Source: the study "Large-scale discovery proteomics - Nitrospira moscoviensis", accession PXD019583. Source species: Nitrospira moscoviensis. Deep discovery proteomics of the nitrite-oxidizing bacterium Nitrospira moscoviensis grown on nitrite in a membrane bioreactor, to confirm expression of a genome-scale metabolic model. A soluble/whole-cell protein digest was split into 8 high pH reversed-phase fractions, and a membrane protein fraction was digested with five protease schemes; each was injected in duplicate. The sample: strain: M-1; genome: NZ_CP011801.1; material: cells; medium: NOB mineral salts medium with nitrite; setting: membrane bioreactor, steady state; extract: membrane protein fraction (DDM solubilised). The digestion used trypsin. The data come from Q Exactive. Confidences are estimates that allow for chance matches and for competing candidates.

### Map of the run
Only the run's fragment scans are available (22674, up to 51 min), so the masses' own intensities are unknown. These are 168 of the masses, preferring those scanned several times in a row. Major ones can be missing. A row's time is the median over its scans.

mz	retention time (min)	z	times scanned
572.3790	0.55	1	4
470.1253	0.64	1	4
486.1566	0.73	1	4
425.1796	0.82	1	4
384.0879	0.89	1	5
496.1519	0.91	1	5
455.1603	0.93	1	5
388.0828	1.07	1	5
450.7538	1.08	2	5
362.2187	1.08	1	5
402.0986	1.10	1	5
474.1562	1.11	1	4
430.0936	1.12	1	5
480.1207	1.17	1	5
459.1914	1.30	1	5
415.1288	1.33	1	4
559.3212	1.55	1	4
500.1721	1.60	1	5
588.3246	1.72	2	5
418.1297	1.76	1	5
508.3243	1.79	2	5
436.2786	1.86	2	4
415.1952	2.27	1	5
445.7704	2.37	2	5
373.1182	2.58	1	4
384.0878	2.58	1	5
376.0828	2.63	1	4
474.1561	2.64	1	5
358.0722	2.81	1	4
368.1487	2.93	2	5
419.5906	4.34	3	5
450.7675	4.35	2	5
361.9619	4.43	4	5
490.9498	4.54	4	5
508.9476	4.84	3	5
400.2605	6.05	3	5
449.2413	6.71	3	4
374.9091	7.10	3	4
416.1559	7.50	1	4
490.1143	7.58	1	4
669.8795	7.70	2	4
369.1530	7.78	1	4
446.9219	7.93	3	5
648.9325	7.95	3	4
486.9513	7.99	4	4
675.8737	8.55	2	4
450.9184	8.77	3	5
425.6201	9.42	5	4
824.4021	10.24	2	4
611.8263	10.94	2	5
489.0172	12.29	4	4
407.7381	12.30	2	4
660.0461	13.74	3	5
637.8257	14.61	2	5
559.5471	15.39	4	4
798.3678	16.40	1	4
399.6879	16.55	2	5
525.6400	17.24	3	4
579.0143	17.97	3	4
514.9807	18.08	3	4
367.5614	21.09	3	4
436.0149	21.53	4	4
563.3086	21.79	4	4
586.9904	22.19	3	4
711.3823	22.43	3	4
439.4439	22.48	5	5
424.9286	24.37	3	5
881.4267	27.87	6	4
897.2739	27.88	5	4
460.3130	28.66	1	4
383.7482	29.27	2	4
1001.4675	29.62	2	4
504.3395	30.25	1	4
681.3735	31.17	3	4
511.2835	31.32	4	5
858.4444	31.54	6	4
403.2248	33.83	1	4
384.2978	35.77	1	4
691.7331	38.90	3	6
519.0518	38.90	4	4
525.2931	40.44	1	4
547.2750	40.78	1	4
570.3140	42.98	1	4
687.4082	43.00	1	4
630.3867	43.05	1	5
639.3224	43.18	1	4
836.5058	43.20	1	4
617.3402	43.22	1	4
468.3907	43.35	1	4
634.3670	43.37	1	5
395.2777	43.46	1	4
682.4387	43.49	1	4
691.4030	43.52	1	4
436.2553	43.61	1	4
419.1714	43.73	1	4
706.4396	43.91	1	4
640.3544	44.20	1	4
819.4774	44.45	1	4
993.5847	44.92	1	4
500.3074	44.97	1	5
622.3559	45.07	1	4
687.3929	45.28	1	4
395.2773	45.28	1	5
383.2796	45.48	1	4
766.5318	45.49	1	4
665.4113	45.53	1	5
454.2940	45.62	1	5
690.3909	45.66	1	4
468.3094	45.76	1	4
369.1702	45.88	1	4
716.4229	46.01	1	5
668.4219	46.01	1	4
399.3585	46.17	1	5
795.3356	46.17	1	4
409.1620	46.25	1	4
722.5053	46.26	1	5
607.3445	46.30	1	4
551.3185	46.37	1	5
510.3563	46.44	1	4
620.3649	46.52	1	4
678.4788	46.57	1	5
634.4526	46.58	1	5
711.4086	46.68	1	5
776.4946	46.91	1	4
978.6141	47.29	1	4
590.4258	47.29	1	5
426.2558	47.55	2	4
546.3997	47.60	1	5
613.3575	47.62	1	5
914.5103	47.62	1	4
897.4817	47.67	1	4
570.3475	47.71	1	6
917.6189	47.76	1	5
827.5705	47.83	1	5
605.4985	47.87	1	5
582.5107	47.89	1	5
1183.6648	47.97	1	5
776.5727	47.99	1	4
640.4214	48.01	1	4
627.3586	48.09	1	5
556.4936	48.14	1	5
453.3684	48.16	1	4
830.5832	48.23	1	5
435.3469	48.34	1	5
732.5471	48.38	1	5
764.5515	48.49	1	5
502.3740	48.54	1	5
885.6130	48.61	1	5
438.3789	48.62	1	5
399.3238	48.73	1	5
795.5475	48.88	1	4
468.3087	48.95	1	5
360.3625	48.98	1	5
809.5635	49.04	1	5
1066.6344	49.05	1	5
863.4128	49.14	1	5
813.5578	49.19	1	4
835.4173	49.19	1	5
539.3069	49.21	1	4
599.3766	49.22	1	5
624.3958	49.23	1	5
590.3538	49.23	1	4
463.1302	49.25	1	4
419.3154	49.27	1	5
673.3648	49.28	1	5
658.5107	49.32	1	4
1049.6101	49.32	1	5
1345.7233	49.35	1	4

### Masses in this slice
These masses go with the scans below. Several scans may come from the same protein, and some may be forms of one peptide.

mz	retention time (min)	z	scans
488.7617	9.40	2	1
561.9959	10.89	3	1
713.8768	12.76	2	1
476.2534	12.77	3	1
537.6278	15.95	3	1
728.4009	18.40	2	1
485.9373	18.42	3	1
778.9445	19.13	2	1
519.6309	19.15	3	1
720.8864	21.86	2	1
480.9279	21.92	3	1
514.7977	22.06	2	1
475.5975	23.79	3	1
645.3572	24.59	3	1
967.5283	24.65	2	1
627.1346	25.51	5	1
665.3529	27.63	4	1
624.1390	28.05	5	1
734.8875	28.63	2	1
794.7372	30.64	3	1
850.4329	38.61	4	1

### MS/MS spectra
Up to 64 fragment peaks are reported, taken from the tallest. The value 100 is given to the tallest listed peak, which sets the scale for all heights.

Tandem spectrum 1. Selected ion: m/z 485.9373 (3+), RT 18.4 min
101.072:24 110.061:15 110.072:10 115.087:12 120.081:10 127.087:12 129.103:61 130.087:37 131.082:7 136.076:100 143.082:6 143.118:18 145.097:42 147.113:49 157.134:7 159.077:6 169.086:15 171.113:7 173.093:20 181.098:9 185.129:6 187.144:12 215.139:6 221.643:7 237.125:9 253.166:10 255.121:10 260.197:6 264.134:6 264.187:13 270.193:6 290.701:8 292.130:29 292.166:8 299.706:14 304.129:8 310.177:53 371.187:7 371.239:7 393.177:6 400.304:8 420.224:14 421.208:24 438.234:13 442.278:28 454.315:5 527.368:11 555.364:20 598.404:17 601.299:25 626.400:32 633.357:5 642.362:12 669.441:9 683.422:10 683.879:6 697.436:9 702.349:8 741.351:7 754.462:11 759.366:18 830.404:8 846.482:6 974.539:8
Best hit: ATLRLAAGTYQYK [99%]
From: CBM20 domain-containing protein (NITMOv2_3879, A0A0K2GH50)
Fragment ions: Q immonium at 101.072, internal-AA-CO at 115.087, y1-H2O at 129.103, y1-NH3 at 130.087, internal-GT-CO at 131.082, Y immonium at 136.076, internal-AA at 143.082, a2 at 145.097, y1 at 147.113, internal-LA-CO at 157.134, internal-GT at 159.077, b2 at 173.093, internal-LA at 185.129, internal-TL-CO at 187.144, internal-TL at 215.139, b4++ at 221.643, internal-YQ-CO at 264.134, internal-LR at 270.193, internal-YQ at 292.130, y2-H2O at 292.166, y2 at 310.177, y6-H2O++ at 371.187, internal-TLR at 371.239, internal-TYQ at 393.177, y3-H2O at 420.224, y3-NH3 at 421.208, y3 at 438.234, b4 at 442.278, internal-LRLA at 454.315, a5 at 527.368, b5 at 555.364, a6 at 598.404, y4 at 601.299, b6 at 626.400, y11-H2O++ at 633.357, y11++ at 642.362, a7 at 669.441, y12-H2O++ at 683.879, b7 at 697.436, y5 at 702.349, y6-H2O at 741.351, b8 at 754.462, y6 at 759.366, y7 at 830.404

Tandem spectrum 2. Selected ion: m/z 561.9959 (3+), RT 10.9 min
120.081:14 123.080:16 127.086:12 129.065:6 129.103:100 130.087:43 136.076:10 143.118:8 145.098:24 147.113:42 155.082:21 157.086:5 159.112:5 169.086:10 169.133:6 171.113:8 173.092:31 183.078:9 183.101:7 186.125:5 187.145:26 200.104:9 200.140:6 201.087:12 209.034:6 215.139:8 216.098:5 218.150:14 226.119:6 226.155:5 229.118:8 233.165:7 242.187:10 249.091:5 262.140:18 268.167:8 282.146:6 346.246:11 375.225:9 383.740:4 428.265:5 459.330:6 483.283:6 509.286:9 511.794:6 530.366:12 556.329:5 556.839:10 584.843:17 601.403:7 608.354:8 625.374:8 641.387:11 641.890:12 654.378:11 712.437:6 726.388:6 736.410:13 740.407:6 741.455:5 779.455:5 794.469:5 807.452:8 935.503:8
Best hit: EAVARVQAQQAALKAK isolated at M+2 [85%]; alternatively another sequence or form [15%]
From: Sec-independent protein translocase protein TatA (tatA, A0A0K2G6Z2)
Fragment ions: y1-H2O at 129.103, y1-NH3 at 130.087, y1 at 147.113, a2 at 173.092, b2-H2O at 183.078, y2-H2O at 200.140, b2 at 201.087, y2 at 218.150, b3-H2O at 282.146, y3 at 346.246, y4 at 459.330, b5-H2O at 509.286, y5 at 530.366, y6 at 601.403, b6-H2O at 608.354, y7-NH3 at 712.437, b7-H2O at 736.410, y14++ at 741.455, b8-H2O at 807.452, b9-H2O at 935.503

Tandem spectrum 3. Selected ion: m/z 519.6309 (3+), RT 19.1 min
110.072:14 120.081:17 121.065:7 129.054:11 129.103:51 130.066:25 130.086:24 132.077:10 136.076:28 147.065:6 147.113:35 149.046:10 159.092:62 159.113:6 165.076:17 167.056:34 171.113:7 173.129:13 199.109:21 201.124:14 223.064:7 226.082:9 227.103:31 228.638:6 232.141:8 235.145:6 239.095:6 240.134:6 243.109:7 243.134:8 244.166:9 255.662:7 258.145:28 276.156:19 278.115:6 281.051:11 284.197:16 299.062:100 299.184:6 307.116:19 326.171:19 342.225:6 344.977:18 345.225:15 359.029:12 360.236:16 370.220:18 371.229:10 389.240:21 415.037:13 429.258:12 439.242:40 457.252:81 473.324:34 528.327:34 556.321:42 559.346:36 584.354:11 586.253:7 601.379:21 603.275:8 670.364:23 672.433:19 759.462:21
Best hit: RAAASVNQSLGLLEK [99%]
From: Fumarate hydratase class II (fumC, A0A0K2GC26)
Fragment ions: y1-H2O at 129.103, y1-NH3 at 130.086, y1 at 147.113, y2-H2O at 258.145, y2 at 276.156, internal-LGL at 284.197, b3 at 299.184, a4 at 342.225, b4 at 370.220, y3-H2O at 371.229, y3 at 389.240, a5 at 429.258, b5-H2O at 439.242, b5 at 457.252, a6 at 528.327, b6 at 556.321, y5 at 559.346, b7 at 670.364, y6 at 672.433, y7 at 759.462

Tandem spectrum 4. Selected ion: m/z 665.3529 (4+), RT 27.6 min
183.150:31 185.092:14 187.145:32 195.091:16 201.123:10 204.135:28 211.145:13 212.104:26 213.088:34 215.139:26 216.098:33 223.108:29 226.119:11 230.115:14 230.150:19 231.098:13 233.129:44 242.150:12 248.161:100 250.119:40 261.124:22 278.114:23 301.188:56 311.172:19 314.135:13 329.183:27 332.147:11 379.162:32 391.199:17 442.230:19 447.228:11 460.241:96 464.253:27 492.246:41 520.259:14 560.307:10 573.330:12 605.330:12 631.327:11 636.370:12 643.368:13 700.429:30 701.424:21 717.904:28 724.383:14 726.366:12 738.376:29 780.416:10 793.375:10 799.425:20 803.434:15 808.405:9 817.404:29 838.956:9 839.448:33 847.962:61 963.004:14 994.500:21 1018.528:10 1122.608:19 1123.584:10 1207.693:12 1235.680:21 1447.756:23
Best hit: ITNYIQTEPYYSVRIDKLPDTK isolated at M+1 [95%]
From: Lon protease (lon, A0A0K2GGH6)
Fragment ions: internal-LP-CO at 183.150, internal-PD-CO at 185.092, a2 at 187.145, internal-LP at 211.145, internal-QT-H2O at 212.104, internal-PD at 213.088, b2 at 215.139, internal-TN at 216.098, internal-QT at 230.115, y2-H2O at 230.150, internal-TE at 231.098, internal-PY-CO at 233.129, internal-IQ at 242.150, y2 at 248.161, internal-NY-CO at 250.119, internal-PY at 261.124, internal-NY at 278.114, a3 at 301.188, b3-H2O at 311.172, internal-PDT at 314.135, b3 at 329.183, internal-TNY at 379.162, internal-NYI at 391.199, y4-H2O at 442.230, y4 at 460.241, a4 at 464.253, b4 at 492.246, y5 at 573.330, b5 at 605.330, y11++ at 636.370, y6 at 701.424, y12++ at 717.904, b7-NH3 at 817.404, y14-H2O++ at 838.956, y14-NH3++ at 839.448, y14++ at 847.962, y16++ at 963.004, y17-NH3++ at 1018.528

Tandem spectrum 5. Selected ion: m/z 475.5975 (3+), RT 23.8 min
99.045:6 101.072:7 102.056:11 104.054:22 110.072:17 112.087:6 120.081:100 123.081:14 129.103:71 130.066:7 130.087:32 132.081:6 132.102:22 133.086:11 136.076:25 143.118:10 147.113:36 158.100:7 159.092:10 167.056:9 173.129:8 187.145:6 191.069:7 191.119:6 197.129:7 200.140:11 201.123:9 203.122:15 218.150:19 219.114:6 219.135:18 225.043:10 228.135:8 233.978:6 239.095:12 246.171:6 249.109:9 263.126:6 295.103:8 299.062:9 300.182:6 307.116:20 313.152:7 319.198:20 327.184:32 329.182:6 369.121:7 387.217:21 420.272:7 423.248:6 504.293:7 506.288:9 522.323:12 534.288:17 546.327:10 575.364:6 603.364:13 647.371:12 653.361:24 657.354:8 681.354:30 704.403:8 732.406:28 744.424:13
Best hit: MVRFFPTNLTAK [99%]
From: LemA family protein (NITMOv2_4640, A0A0K2GJ93)
Fragment ions: M immonium at 104.054, R-NH3 immonium at 112.087, F immonium at 120.081, y1-H2O at 129.103, y1-NH3 at 130.087, y1 at 147.113, y2-H2O at 200.140, y2-NH3 at 201.123, a2 at 203.122, y2 at 218.150, internal-PTN at 313.152, y3 at 319.198, internal-TNL at 329.182, b3 at 387.217, a4 at 506.288, b4 at 534.288, y5 at 546.327, y6 at 647.371, a5 at 653.361, b5 at 681.354, y7 at 744.424

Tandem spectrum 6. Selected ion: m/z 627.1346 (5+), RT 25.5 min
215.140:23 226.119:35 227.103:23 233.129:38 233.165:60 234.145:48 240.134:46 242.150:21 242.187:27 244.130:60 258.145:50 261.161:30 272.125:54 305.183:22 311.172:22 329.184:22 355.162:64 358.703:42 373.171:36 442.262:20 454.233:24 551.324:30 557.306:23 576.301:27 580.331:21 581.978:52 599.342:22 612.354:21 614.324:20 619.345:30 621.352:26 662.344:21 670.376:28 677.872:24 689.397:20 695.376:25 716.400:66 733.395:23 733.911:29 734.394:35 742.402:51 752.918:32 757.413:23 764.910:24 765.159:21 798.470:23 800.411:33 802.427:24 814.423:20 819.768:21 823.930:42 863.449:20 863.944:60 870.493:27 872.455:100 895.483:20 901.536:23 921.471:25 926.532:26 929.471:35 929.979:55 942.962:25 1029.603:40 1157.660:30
Best hit: FILHM(ox)EEKPNFTVADEKAVAKPPEVKF isolated at M+1 [55%]; alternatively another sequence or form [45%]
From: LemA family protein (NITMOv2_4640, A0A0K2GJ93), if the peptide is right
Fragment ions: a2 at 233.165, b2 at 261.161, y6++ at 358.703, y5 at 619.345, y6 at 716.400

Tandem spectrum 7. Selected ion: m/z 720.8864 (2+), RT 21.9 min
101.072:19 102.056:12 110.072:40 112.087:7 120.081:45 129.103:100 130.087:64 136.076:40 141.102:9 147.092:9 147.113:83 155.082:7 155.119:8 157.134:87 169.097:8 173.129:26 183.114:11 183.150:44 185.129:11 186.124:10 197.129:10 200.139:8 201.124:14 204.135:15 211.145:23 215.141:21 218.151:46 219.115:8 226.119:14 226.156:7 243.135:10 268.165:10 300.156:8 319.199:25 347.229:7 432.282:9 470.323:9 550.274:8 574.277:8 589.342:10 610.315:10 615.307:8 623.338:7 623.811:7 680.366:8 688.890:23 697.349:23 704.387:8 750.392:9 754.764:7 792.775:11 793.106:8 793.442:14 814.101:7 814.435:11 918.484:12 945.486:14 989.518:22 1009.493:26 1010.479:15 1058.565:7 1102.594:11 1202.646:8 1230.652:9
Relative to scan 5, this peptide measures about 15.99 Da heavier. Shared peaks include that scan's y1, y2 and y3. Moved by the same mass: scan 5's b5 to 697.349.
Best hit: M(ox)VRFFPTNLTAK [99%]
From: LemA family protein (NITMOv2_4640, A0A0K2GJ93)
Fragment ions: R-NH3 immonium at 112.087, F immonium at 120.081, y1-H2O at 129.103, y1-NH3 at 130.087, y1 at 147.113, b2-CH4SO at 183.114, y2-H2O at 200.139, y2-NH3 at 201.124, y2 at 218.151, a2 at 219.115, y3 at 319.199, y4 at 432.282, precursor-CH4SO++ at 688.890, b5 at 697.349, b8 at 1009.493

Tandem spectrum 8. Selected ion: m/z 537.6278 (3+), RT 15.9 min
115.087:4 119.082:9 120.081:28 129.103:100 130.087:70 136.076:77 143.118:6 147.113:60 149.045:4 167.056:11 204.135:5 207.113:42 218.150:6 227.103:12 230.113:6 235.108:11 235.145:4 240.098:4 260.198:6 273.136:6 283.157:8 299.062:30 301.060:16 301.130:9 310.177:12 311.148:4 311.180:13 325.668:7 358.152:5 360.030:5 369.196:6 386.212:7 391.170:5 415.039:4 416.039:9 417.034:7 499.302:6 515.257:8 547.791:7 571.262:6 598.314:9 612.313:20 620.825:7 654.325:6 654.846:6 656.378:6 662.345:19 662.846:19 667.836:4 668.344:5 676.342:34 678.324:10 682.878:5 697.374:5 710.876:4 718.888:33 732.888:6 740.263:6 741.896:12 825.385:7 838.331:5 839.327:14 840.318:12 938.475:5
Best hit: TQREYFLREQLK [99%]
From: Lon protease (lon, A0A0K2GGH6)
Fragment ions: F immonium at 120.081, y1-H2O at 129.103, y1-NH3 at 130.087, Y immonium at 136.076, y1 at 147.113, b2 at 230.113, y2 at 260.198, b3 at 386.212, b4 at 515.257, b8++ at 547.791, b9++ at 612.313, y5-NH3 at 656.378, b10-NH3++ at 667.836, b10++ at 676.342, b5 at 678.324, y10-NH3++ at 682.878, b11++ at 732.888, b6 at 825.385, b7 at 938.475

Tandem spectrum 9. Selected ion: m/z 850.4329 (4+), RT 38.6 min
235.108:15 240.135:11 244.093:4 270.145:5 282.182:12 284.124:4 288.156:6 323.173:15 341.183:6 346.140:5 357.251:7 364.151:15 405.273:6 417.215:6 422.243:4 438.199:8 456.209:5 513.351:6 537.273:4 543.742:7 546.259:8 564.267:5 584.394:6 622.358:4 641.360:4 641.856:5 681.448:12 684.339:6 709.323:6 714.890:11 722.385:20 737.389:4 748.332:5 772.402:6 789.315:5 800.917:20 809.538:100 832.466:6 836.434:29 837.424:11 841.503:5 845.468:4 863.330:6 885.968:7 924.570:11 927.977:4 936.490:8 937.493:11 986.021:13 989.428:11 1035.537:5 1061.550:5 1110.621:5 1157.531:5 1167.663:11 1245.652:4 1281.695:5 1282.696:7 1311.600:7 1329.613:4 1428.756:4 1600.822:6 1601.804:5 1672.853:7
Best hit: TVSFEYFDPAATVVTVAGDFNGWDPKARPLK [99%]
From: CBM20 domain-containing protein (NITMOv2_3879, A0A0K2GH50)
Fragment ions: internal-SF at 235.108, internal-PAA at 240.135, internal-AGD at 244.093, b3-H2O at 270.145, internal-DPA at 284.124, b3 at 288.156, internal-DPK at 341.183, internal-SFE-H2O at 346.140, y3 at 357.251, internal-SFE at 364.151, y7++ at 405.273, b4-H2O at 417.215, y4 at 513.351, b5-H2O at 546.259, b5 at 564.267, y5 at 584.394, y11++ at 641.360, y11++ isotope at 641.856, b6-H2O at 709.323, y12++ at 714.890, y13++ at 772.402, y14++ at 800.917, y7 at 809.538, y15++ at 836.434, y16++ at 885.968, y8 at 924.570, y17-NH3++ at 927.977, y17++ at 936.490, y18++ at 986.021, b8 at 989.428, b10 at 1157.531, y10 at 1167.663, y11 at 1281.695, y11 isotope at 1282.696, b12-H2O at 1311.600, b12 at 1329.613, y12 at 1428.756, y14 at 1600.822

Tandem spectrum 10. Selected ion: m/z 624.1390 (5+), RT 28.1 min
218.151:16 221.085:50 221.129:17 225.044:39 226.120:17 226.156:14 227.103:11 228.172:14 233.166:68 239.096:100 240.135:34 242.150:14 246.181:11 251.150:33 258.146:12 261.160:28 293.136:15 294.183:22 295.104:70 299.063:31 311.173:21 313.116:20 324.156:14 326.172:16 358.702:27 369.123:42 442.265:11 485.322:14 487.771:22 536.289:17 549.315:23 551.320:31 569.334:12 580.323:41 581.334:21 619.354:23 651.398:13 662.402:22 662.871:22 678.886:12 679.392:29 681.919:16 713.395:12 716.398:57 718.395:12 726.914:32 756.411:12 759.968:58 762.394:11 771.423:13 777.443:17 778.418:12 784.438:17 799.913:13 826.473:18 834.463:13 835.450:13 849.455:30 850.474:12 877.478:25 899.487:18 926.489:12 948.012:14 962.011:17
Best hit: FILHMEEKPNFTVADEKAVAKPPEVKF isolated at M+2 [50%]; alternatively another sequence or form [50%]
From: LemA family protein (NITMOv2_4640, A0A0K2GJ93), if the peptide is right
Fragment ions: a2 at 233.166, b2 at 261.160, y2 at 294.183, y6++ at 358.702, y6 at 716.398, y14-NH3++ at 756.411

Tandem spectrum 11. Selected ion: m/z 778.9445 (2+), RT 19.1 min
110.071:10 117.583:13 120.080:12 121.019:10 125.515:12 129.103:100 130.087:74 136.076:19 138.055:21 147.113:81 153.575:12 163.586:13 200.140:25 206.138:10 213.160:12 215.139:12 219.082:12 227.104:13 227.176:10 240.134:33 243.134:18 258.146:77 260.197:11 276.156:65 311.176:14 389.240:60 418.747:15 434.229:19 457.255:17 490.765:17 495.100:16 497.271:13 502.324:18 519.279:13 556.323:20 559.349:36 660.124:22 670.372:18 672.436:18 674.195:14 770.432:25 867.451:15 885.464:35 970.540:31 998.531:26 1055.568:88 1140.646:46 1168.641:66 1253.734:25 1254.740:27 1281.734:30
Same neutral mass as scan 3, in a different charge state and at about the same time. Recurring here: scan 3's b5, b6, b7, y1, y2, y3, y5 and y6.
Best hit: RAAASVNQSLGLLEK [99%]
From: Fumarate hydratase class II (fumC, A0A0K2GC26)
Fragment ions: y1-H2O at 129.103, y1-NH3 at 130.087, y1 at 147.113, internal-LE-CO at 215.139, internal-LL at 227.176, internal-LE at 243.134, y2-H2O at 258.146, y2 at 276.156, y3 at 389.240, b9-H2O++ at 434.229, b5 at 457.255, b10-H2O++ at 490.765, y4 at 502.324, b11-H2O++ at 519.279, b6 at 556.323, y5 at 559.349, b7 at 670.372, y6 at 672.436, precursor-NH3++ at 770.432, b9-H2O at 867.451, b9 at 885.464, b10 at 998.531, b11 at 1055.568, b12 at 1168.641, a13 at 1253.734, a13 isotope at 1254.740, b13 at 1281.734

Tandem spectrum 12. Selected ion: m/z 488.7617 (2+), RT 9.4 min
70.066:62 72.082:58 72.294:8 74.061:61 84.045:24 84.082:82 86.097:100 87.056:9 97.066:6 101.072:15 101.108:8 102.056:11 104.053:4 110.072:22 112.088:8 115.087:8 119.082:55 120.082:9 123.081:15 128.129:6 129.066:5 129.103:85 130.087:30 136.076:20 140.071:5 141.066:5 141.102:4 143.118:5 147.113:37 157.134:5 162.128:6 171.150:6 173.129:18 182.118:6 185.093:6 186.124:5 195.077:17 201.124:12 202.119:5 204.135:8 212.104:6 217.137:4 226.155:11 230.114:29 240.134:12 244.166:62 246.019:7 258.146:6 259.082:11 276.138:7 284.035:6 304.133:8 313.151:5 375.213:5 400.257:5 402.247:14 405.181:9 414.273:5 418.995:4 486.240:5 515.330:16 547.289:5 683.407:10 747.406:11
Best hit: TQTVM(ox)GVPK [99%]
From: Putative NiFe hydrogenase small subunit (hupS, A0A088NA13)
Fragment ions: P immonium at 70.066, V immonium at 72.082, a1 at 74.061, Q-NH3 immonium at 84.045, K-NH3 immonium at 84.082, Q immonium at 101.072, K immonium at 101.108, M immonium at 104.053, y1-H2O at 129.103, y1-NH3 at 130.087, y1 at 147.113, a2 at 202.119, b2-H2O at 212.104, y2-H2O at 226.155, b2 at 230.114, y2 at 244.166, internal-VM(ox)G at 304.133, b3-H2O at 313.151, y4 at 400.257, internal-TVM(ox)G at 405.181, y5 at 547.289, y7-CH4SO at 683.407, y7 at 747.406

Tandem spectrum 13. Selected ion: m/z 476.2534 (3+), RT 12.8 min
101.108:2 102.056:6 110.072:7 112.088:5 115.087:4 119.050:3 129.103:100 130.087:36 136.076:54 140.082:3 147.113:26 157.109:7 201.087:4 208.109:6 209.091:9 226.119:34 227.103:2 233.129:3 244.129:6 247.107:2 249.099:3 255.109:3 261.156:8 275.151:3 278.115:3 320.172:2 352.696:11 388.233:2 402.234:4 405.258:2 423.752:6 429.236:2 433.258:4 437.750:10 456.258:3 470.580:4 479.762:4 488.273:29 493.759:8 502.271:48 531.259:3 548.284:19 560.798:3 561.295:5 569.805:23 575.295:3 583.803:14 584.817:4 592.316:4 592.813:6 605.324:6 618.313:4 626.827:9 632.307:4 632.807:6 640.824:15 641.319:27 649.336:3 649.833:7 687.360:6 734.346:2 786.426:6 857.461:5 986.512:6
Best hit: RYIDRVAEYNK [99%]
From: LemA family protein (NITMOv2_4640, A0A0K2GJ93)
Fragment ions: K immonium at 101.108, E immonium at 102.056, R-NH3 immonium at 112.088, y1-H2O at 129.103, y1-NH3 at 130.087, Y immonium at 136.076, y1 at 147.113, internal-AE at 201.087, y2-NH3 at 244.129, y2 at 261.156, internal-YN at 278.115, b2 at 320.172, b5++ at 352.696, b6++ at 402.234, a3 at 405.258, b7-NH3++ at 429.236, b3 at 433.258, b7++ at 437.750, internal-RVAE at 456.258, precursor-NH3+++ at 470.580, b8-NH3++ at 493.759, b8++ at 502.271, b4-NH3 at 531.259, b4 at 548.284, b9-NH3++ at 575.295, b9++ at 583.803, y10-H2O++ at 626.827, b10-NH3++ at 632.307, b10-NH3++ isotope at 632.807, b10++ at 640.824, b5-NH3 at 687.360, b6-NH3 at 786.426, b7-NH3 at 857.461, b8-NH3 at 986.512

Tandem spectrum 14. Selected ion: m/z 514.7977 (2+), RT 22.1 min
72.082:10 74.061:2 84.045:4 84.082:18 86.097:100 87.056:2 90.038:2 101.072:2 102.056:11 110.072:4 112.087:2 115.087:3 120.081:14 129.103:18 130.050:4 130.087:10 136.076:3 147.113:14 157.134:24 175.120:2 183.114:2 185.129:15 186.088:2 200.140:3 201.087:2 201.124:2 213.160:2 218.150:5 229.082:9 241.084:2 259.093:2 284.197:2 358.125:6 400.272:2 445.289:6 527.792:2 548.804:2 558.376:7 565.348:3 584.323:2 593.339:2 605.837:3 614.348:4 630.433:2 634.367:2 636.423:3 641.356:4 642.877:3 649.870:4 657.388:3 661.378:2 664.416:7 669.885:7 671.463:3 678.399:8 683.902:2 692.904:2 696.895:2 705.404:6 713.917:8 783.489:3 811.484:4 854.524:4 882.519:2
Best hit: no confident match

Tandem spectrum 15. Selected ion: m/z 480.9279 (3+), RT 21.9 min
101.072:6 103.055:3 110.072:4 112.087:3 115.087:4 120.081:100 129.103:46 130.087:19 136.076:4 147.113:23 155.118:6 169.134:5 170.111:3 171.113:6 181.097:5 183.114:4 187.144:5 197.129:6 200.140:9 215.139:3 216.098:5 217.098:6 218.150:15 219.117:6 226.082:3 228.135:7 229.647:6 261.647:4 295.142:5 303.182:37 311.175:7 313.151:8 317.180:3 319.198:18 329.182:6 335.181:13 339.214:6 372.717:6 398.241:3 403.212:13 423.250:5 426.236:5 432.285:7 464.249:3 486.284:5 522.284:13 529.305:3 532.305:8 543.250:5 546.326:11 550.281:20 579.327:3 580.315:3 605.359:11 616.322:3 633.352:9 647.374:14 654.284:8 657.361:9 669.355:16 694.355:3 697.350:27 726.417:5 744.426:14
Same neutral mass as scan 7, in a different charge state and at about the same time. The peaks in common include that scan's b5, y1, y2, y3 and y4.
Best hit: M(ox)VRFFPTNLTAK [99%]
From: LemA family protein (NITMOv2_4640, A0A0K2GJ93)
Fragment ions: R-NH3 immonium at 112.087, F immonium at 120.081, y1-H2O at 129.103, y1-NH3 at 130.087, y1 at 147.113, b2-CH4SO at 183.114, internal-LT-CO at 187.144, internal-LT-H2O at 197.129, y2-H2O at 200.140, internal-LT at 215.139, internal-TN at 216.098, y2 at 218.150, a2 at 219.117, internal-NL at 228.135, internal-PTN-H2O at 295.142, internal-PTN at 313.151, y3 at 319.198, internal-TNL at 329.182, b3-CH4SO at 339.214, y7++ at 372.717, b3 at 403.212, internal-PTNL at 426.236, y4 at 432.285, b4-CH4SO at 486.284, a4 at 522.284, y5 at 546.326, b4 at 550.281, b5-CH4SO at 633.352, y6 at 647.374, a5 at 669.355, b5 at 697.350, y7-H2O at 726.417, y7 at 744.426

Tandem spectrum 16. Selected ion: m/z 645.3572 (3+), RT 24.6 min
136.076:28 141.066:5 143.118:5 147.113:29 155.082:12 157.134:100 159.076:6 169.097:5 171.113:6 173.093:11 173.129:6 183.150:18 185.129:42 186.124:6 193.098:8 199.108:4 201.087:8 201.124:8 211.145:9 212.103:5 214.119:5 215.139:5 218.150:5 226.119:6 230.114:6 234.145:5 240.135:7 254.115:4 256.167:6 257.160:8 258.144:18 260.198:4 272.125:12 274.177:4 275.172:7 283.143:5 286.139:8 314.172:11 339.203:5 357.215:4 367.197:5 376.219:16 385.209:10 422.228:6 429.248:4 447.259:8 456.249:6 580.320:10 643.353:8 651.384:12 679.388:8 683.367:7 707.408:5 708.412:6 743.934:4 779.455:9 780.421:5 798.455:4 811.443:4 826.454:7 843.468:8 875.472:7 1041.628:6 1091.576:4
Best hit: AIEAALAGNRM(ox)IFLATQK [99%]
From: Lon protease (lon, A0A0K2GGH6)
Fragment ions: y1 at 147.113, internal-AT-H2O at 155.082, a2 at 157.134, internal-AT at 173.093, b2 at 185.129, internal-EA at 201.087, internal-TQ-H2O at 212.103, internal-TQ at 230.114, internal-EAA-H2O at 254.115, internal-AAL at 256.167, y2-H2O at 257.160, y2-NH3 at 258.144, internal-EAA at 272.125, y2 at 275.172, b3 at 314.172, a4 at 357.215, b4-H2O at 367.197, y3 at 376.219, b4 at 385.209, y4-H2O at 429.248, y4 at 447.259, b5 at 456.249, b8-H2O at 679.388, y12++ at 683.367, y6 at 707.408, b9 at 811.443, y16-CH4SO++ at 843.468, y16++ at 875.472

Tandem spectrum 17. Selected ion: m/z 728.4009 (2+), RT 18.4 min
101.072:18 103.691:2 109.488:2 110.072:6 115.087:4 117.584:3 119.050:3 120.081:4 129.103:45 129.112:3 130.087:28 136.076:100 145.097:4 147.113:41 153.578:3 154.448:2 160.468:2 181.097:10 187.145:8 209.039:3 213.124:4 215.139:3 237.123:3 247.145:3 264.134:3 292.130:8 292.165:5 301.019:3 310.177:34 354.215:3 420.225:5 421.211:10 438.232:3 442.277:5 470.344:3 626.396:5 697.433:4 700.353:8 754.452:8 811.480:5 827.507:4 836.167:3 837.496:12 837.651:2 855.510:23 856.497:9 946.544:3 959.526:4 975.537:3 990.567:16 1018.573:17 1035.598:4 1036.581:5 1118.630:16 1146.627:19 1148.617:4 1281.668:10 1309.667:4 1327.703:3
The same neutral mass as scan 1, in a different charge state and at about the same time. The peaks in common include scan 1's b4, b6, b7, b8, y1, y2 and y3.
Best hit: ATLRLAAGTYQYK [99%]
From: CBM20 domain-containing protein (NITMOv2_3879, A0A0K2GH50)
Fragment ions: Q immonium at 101.072, y1-H2O at 129.103, R immonium at 129.112, y1-NH3 at 130.087, Y immonium at 136.076, a2 at 145.097, y1 at 147.113, internal-TL-CO at 187.145, internal-TL at 215.139, internal-YQ-CO at 264.134, internal-YQ at 292.130, y2-H2O at 292.165, y2 at 310.177, y3-H2O at 420.225, y3-NH3 at 421.211, y3 at 438.232, b4 at 442.277, b6 at 626.396, b7 at 697.433, b8 at 754.452, a9 at 827.507, b9-H2O at 837.496, b9 at 855.510, a10 at 990.567, b10 at 1018.573, a11 at 1118.630, b11 at 1146.627, b12 at 1309.667

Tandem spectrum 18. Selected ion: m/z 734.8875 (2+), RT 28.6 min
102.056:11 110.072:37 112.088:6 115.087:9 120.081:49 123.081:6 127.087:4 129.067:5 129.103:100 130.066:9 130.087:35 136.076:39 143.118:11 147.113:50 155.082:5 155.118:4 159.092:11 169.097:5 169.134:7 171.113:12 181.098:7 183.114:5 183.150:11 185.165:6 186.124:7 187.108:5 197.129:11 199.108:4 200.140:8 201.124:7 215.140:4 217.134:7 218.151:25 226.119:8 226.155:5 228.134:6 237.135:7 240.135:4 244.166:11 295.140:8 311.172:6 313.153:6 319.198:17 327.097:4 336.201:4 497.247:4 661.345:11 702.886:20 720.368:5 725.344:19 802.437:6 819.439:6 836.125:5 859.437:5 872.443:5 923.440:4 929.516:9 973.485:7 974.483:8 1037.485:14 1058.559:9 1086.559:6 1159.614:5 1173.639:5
Against scan 15, this peptide measures about 28.00 Da heavier. Recurring here: that scan's y1, y2 and y3. Shifted by that mass: scan 15's b5 to 725.344.
Best hit: (fo)-M(ox)VRFFPTNLTAK [70%]; alternatively another sequence or form [30%]
From: LemA family protein (NITMOv2_4640, A0A0K2GJ93), if the peptide is right
Fragment ions: R-NH3 immonium at 112.088, F immonium at 120.081, y1-H2O at 129.103, y1-NH3 at 130.087, y1 at 147.113, y2-H2O at 200.140, y2-NH3 at 201.124, y2 at 218.151, internal-PTN-H2O at 295.140, internal-PTN at 313.153, y3 at 319.198, b5-CH4SO at 661.345, precursor-CH4SO++ at 702.886, b5 at 725.344, b7 at 923.440, b8-CH4SO at 973.485, b8-CH4SO isotope at 974.483, b8 at 1037.485

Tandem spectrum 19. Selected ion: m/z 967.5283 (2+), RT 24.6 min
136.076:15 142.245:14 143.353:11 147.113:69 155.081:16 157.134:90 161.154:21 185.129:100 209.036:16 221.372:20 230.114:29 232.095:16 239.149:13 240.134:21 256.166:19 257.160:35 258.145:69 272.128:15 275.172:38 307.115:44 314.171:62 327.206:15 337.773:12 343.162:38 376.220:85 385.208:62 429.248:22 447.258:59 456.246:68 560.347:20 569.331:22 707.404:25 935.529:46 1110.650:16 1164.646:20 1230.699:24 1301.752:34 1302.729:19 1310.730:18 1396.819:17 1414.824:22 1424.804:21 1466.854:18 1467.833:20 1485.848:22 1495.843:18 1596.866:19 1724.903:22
The same neutral mass as scan 16, at another charge and at about the same time. Recurring here: scan 16's b3, b4, b5, y1, y2, y3, y4 and y6.
Best hit: AIEAALAGNRM(ox)IFLATQK [99%]
From: Lon protease (lon, A0A0K2GGH6)
Fragment ions: y1 at 147.113, a2 at 157.134, b2 at 185.129, internal-TQ at 230.114, internal-AAL at 256.166, y2-H2O at 257.160, y2-NH3 at 258.145, y2 at 275.172, b3 at 314.171, internal-AALA at 327.206, y3 at 376.220, b4 at 385.208, y4-H2O at 429.248, y4 at 447.258, b5 at 456.246, y5 at 560.347, b6 at 569.331, y6 at 707.404, precursor-CH4SO++ at 935.529, y11-CH4SO at 1230.699, b13-CH4SO at 1310.730, y13-CH4SO at 1414.824, y14-CH4SO at 1485.848

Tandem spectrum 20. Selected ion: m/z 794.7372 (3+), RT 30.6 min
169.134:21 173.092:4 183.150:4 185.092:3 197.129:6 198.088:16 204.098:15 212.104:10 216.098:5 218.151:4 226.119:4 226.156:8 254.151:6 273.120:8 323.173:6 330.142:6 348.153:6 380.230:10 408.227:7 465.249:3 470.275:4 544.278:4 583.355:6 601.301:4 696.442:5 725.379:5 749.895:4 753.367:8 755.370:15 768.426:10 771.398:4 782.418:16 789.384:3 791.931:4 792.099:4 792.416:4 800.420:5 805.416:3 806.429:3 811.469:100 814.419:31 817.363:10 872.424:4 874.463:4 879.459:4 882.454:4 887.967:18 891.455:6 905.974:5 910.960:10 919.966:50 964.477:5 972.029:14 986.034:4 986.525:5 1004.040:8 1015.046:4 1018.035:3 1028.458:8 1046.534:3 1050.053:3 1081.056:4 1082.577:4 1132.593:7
Best hit: RLAELLDPWRM(ox)TEPGGPVGSAGG [99%]
From: Fumarate hydratase class II (fumC, A0A0K2GC26)
Fragment ions: internal-PV-CO at 169.134, internal-PV at 197.129, internal-GSA-H2O at 198.088, y3 at 204.098, internal-PGG at 212.104, internal-GSA at 216.098, internal-GPV at 254.151, y4-H2O at 273.120, y5-H2O at 330.142, y5 at 348.153, internal-PGGPV at 408.227, internal-PGGPVG at 465.249, b4 at 470.275, y7 at 544.278, b5 at 583.355, y8 at 601.301, b6 at 696.442, b12++ at 749.895, y10 at 755.370, b13-H2O++ at 805.416, b7 at 811.469, b13++ at 814.419, internal-PWRM(ox)TE at 817.363, b15-H2O++ at 882.454, b15++ at 891.455, b16-H2O++ at 910.960, b16++ at 919.966, b18++ at 1018.035, b19++ at 1046.534, b20-H2O++ at 1081.056

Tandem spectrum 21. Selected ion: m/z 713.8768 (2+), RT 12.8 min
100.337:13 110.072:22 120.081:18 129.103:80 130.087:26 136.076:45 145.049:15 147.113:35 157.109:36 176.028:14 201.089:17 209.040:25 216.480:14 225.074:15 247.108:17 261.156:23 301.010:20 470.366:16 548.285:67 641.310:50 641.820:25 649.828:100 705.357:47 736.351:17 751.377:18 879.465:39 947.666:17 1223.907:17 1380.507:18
Same neutral mass as scan 13, in a different charge state and at about the same time. Shared peaks include scan 13's b4, y1 and y2.
Best hit: RYIDRVAEYNK [90%]
From: LemA family protein (NITMOv2_4640, A0A0K2GJ93)
Fragment ions: y1-H2O at 129.103, y1-NH3 at 130.087, Y immonium at 136.076, y1 at 147.113, y2 at 261.156, b4 at 548.285, precursor-NH3++ at 705.357, y7 at 879.465

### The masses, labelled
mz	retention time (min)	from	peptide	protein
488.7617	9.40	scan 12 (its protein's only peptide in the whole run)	TQTVM(ox)GVPK	hupS (rests on one peptide)
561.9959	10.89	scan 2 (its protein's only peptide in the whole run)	EAVARVQAQQAALKAK isolated at M+2	tatA (rests on one peptide)
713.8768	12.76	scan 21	RYIDRVAEYNK	LemA family protein (A0A0K2GJ93)
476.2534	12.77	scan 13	RYIDRVAEYNK	LemA family protein (A0A0K2GJ93)
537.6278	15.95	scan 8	TQREYFLREQLK	lon
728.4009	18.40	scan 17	ATLRLAAGTYQYK	CBM20 domain-containing protein (A0A0K2GH50)
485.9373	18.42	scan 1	ATLRLAAGTYQYK	CBM20 domain-containing protein (A0A0K2GH50)
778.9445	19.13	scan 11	RAAASVNQSLGLLEK	fumC
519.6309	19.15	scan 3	RAAASVNQSLGLLEK	fumC
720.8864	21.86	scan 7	M(ox)VRFFPTNLTAK	LemA family protein (A0A0K2GJ93)
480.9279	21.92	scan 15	M(ox)VRFFPTNLTAK	LemA family protein (A0A0K2GJ93)
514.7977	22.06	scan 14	not assigned	-
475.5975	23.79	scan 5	MVRFFPTNLTAK	LemA family protein (A0A0K2GJ93)
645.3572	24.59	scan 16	AIEAALAGNRM(ox)IFLATQK	lon
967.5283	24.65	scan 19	AIEAALAGNRM(ox)IFLATQK	lon
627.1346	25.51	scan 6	FILHM(ox)EEKPNFTVADEKAVAKPPEVKF isolated at M+1 (uncertain)	LemA family protein (A0A0K2GJ93), if the peptide is right
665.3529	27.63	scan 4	ITNYIQTEPYYSVRIDKLPDTK isolated at M+1	lon
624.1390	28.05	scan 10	FILHMEEKPNFTVADEKAVAKPPEVKF isolated at M+2 (only a guess)	LemA family protein (A0A0K2GJ93), if the peptide is right
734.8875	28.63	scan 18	(fo)-M(ox)VRFFPTNLTAK (uncertain)	LemA family protein (A0A0K2GJ93), if the peptide is right
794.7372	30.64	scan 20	RLAELLDPWRM(ox)TEPGGPVGSAGG	fumC
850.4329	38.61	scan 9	TVSFEYFDPAATVVTVAGDFNGWDPKARPLK	CBM20 domain-containing protein (A0A0K2GH50)

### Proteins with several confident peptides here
- Scans 1, 9 and 17: 2 peptides of CBM20 domain-containing protein (NITMOv2_3879, A0A0K2GH50). These scans cover residues 15-45 and 54-66 of its 98 residues.
- Scans 3, 11 and 20: 2 peptides of Fumarate hydratase class II (fumC, A0A0K2GC26). These scans cover residues 68-82 and 463-485 of its 485 residues.
- Scans 4, 8, 16 and 19: 3 peptides of Lon protease (lon, A0A0K2GGH6). These scans cover residues 49-66, 110-131 and 236-247 of its 835 residues.
- Scans 5, 7, 13, 15 and 21: 2 peptides of LemA family protein (NITMOv2_4640, A0A0K2GJ93). These scans cover residues 150-172 of its 199 residues. Scans 6, 10 and 18 may belong here too.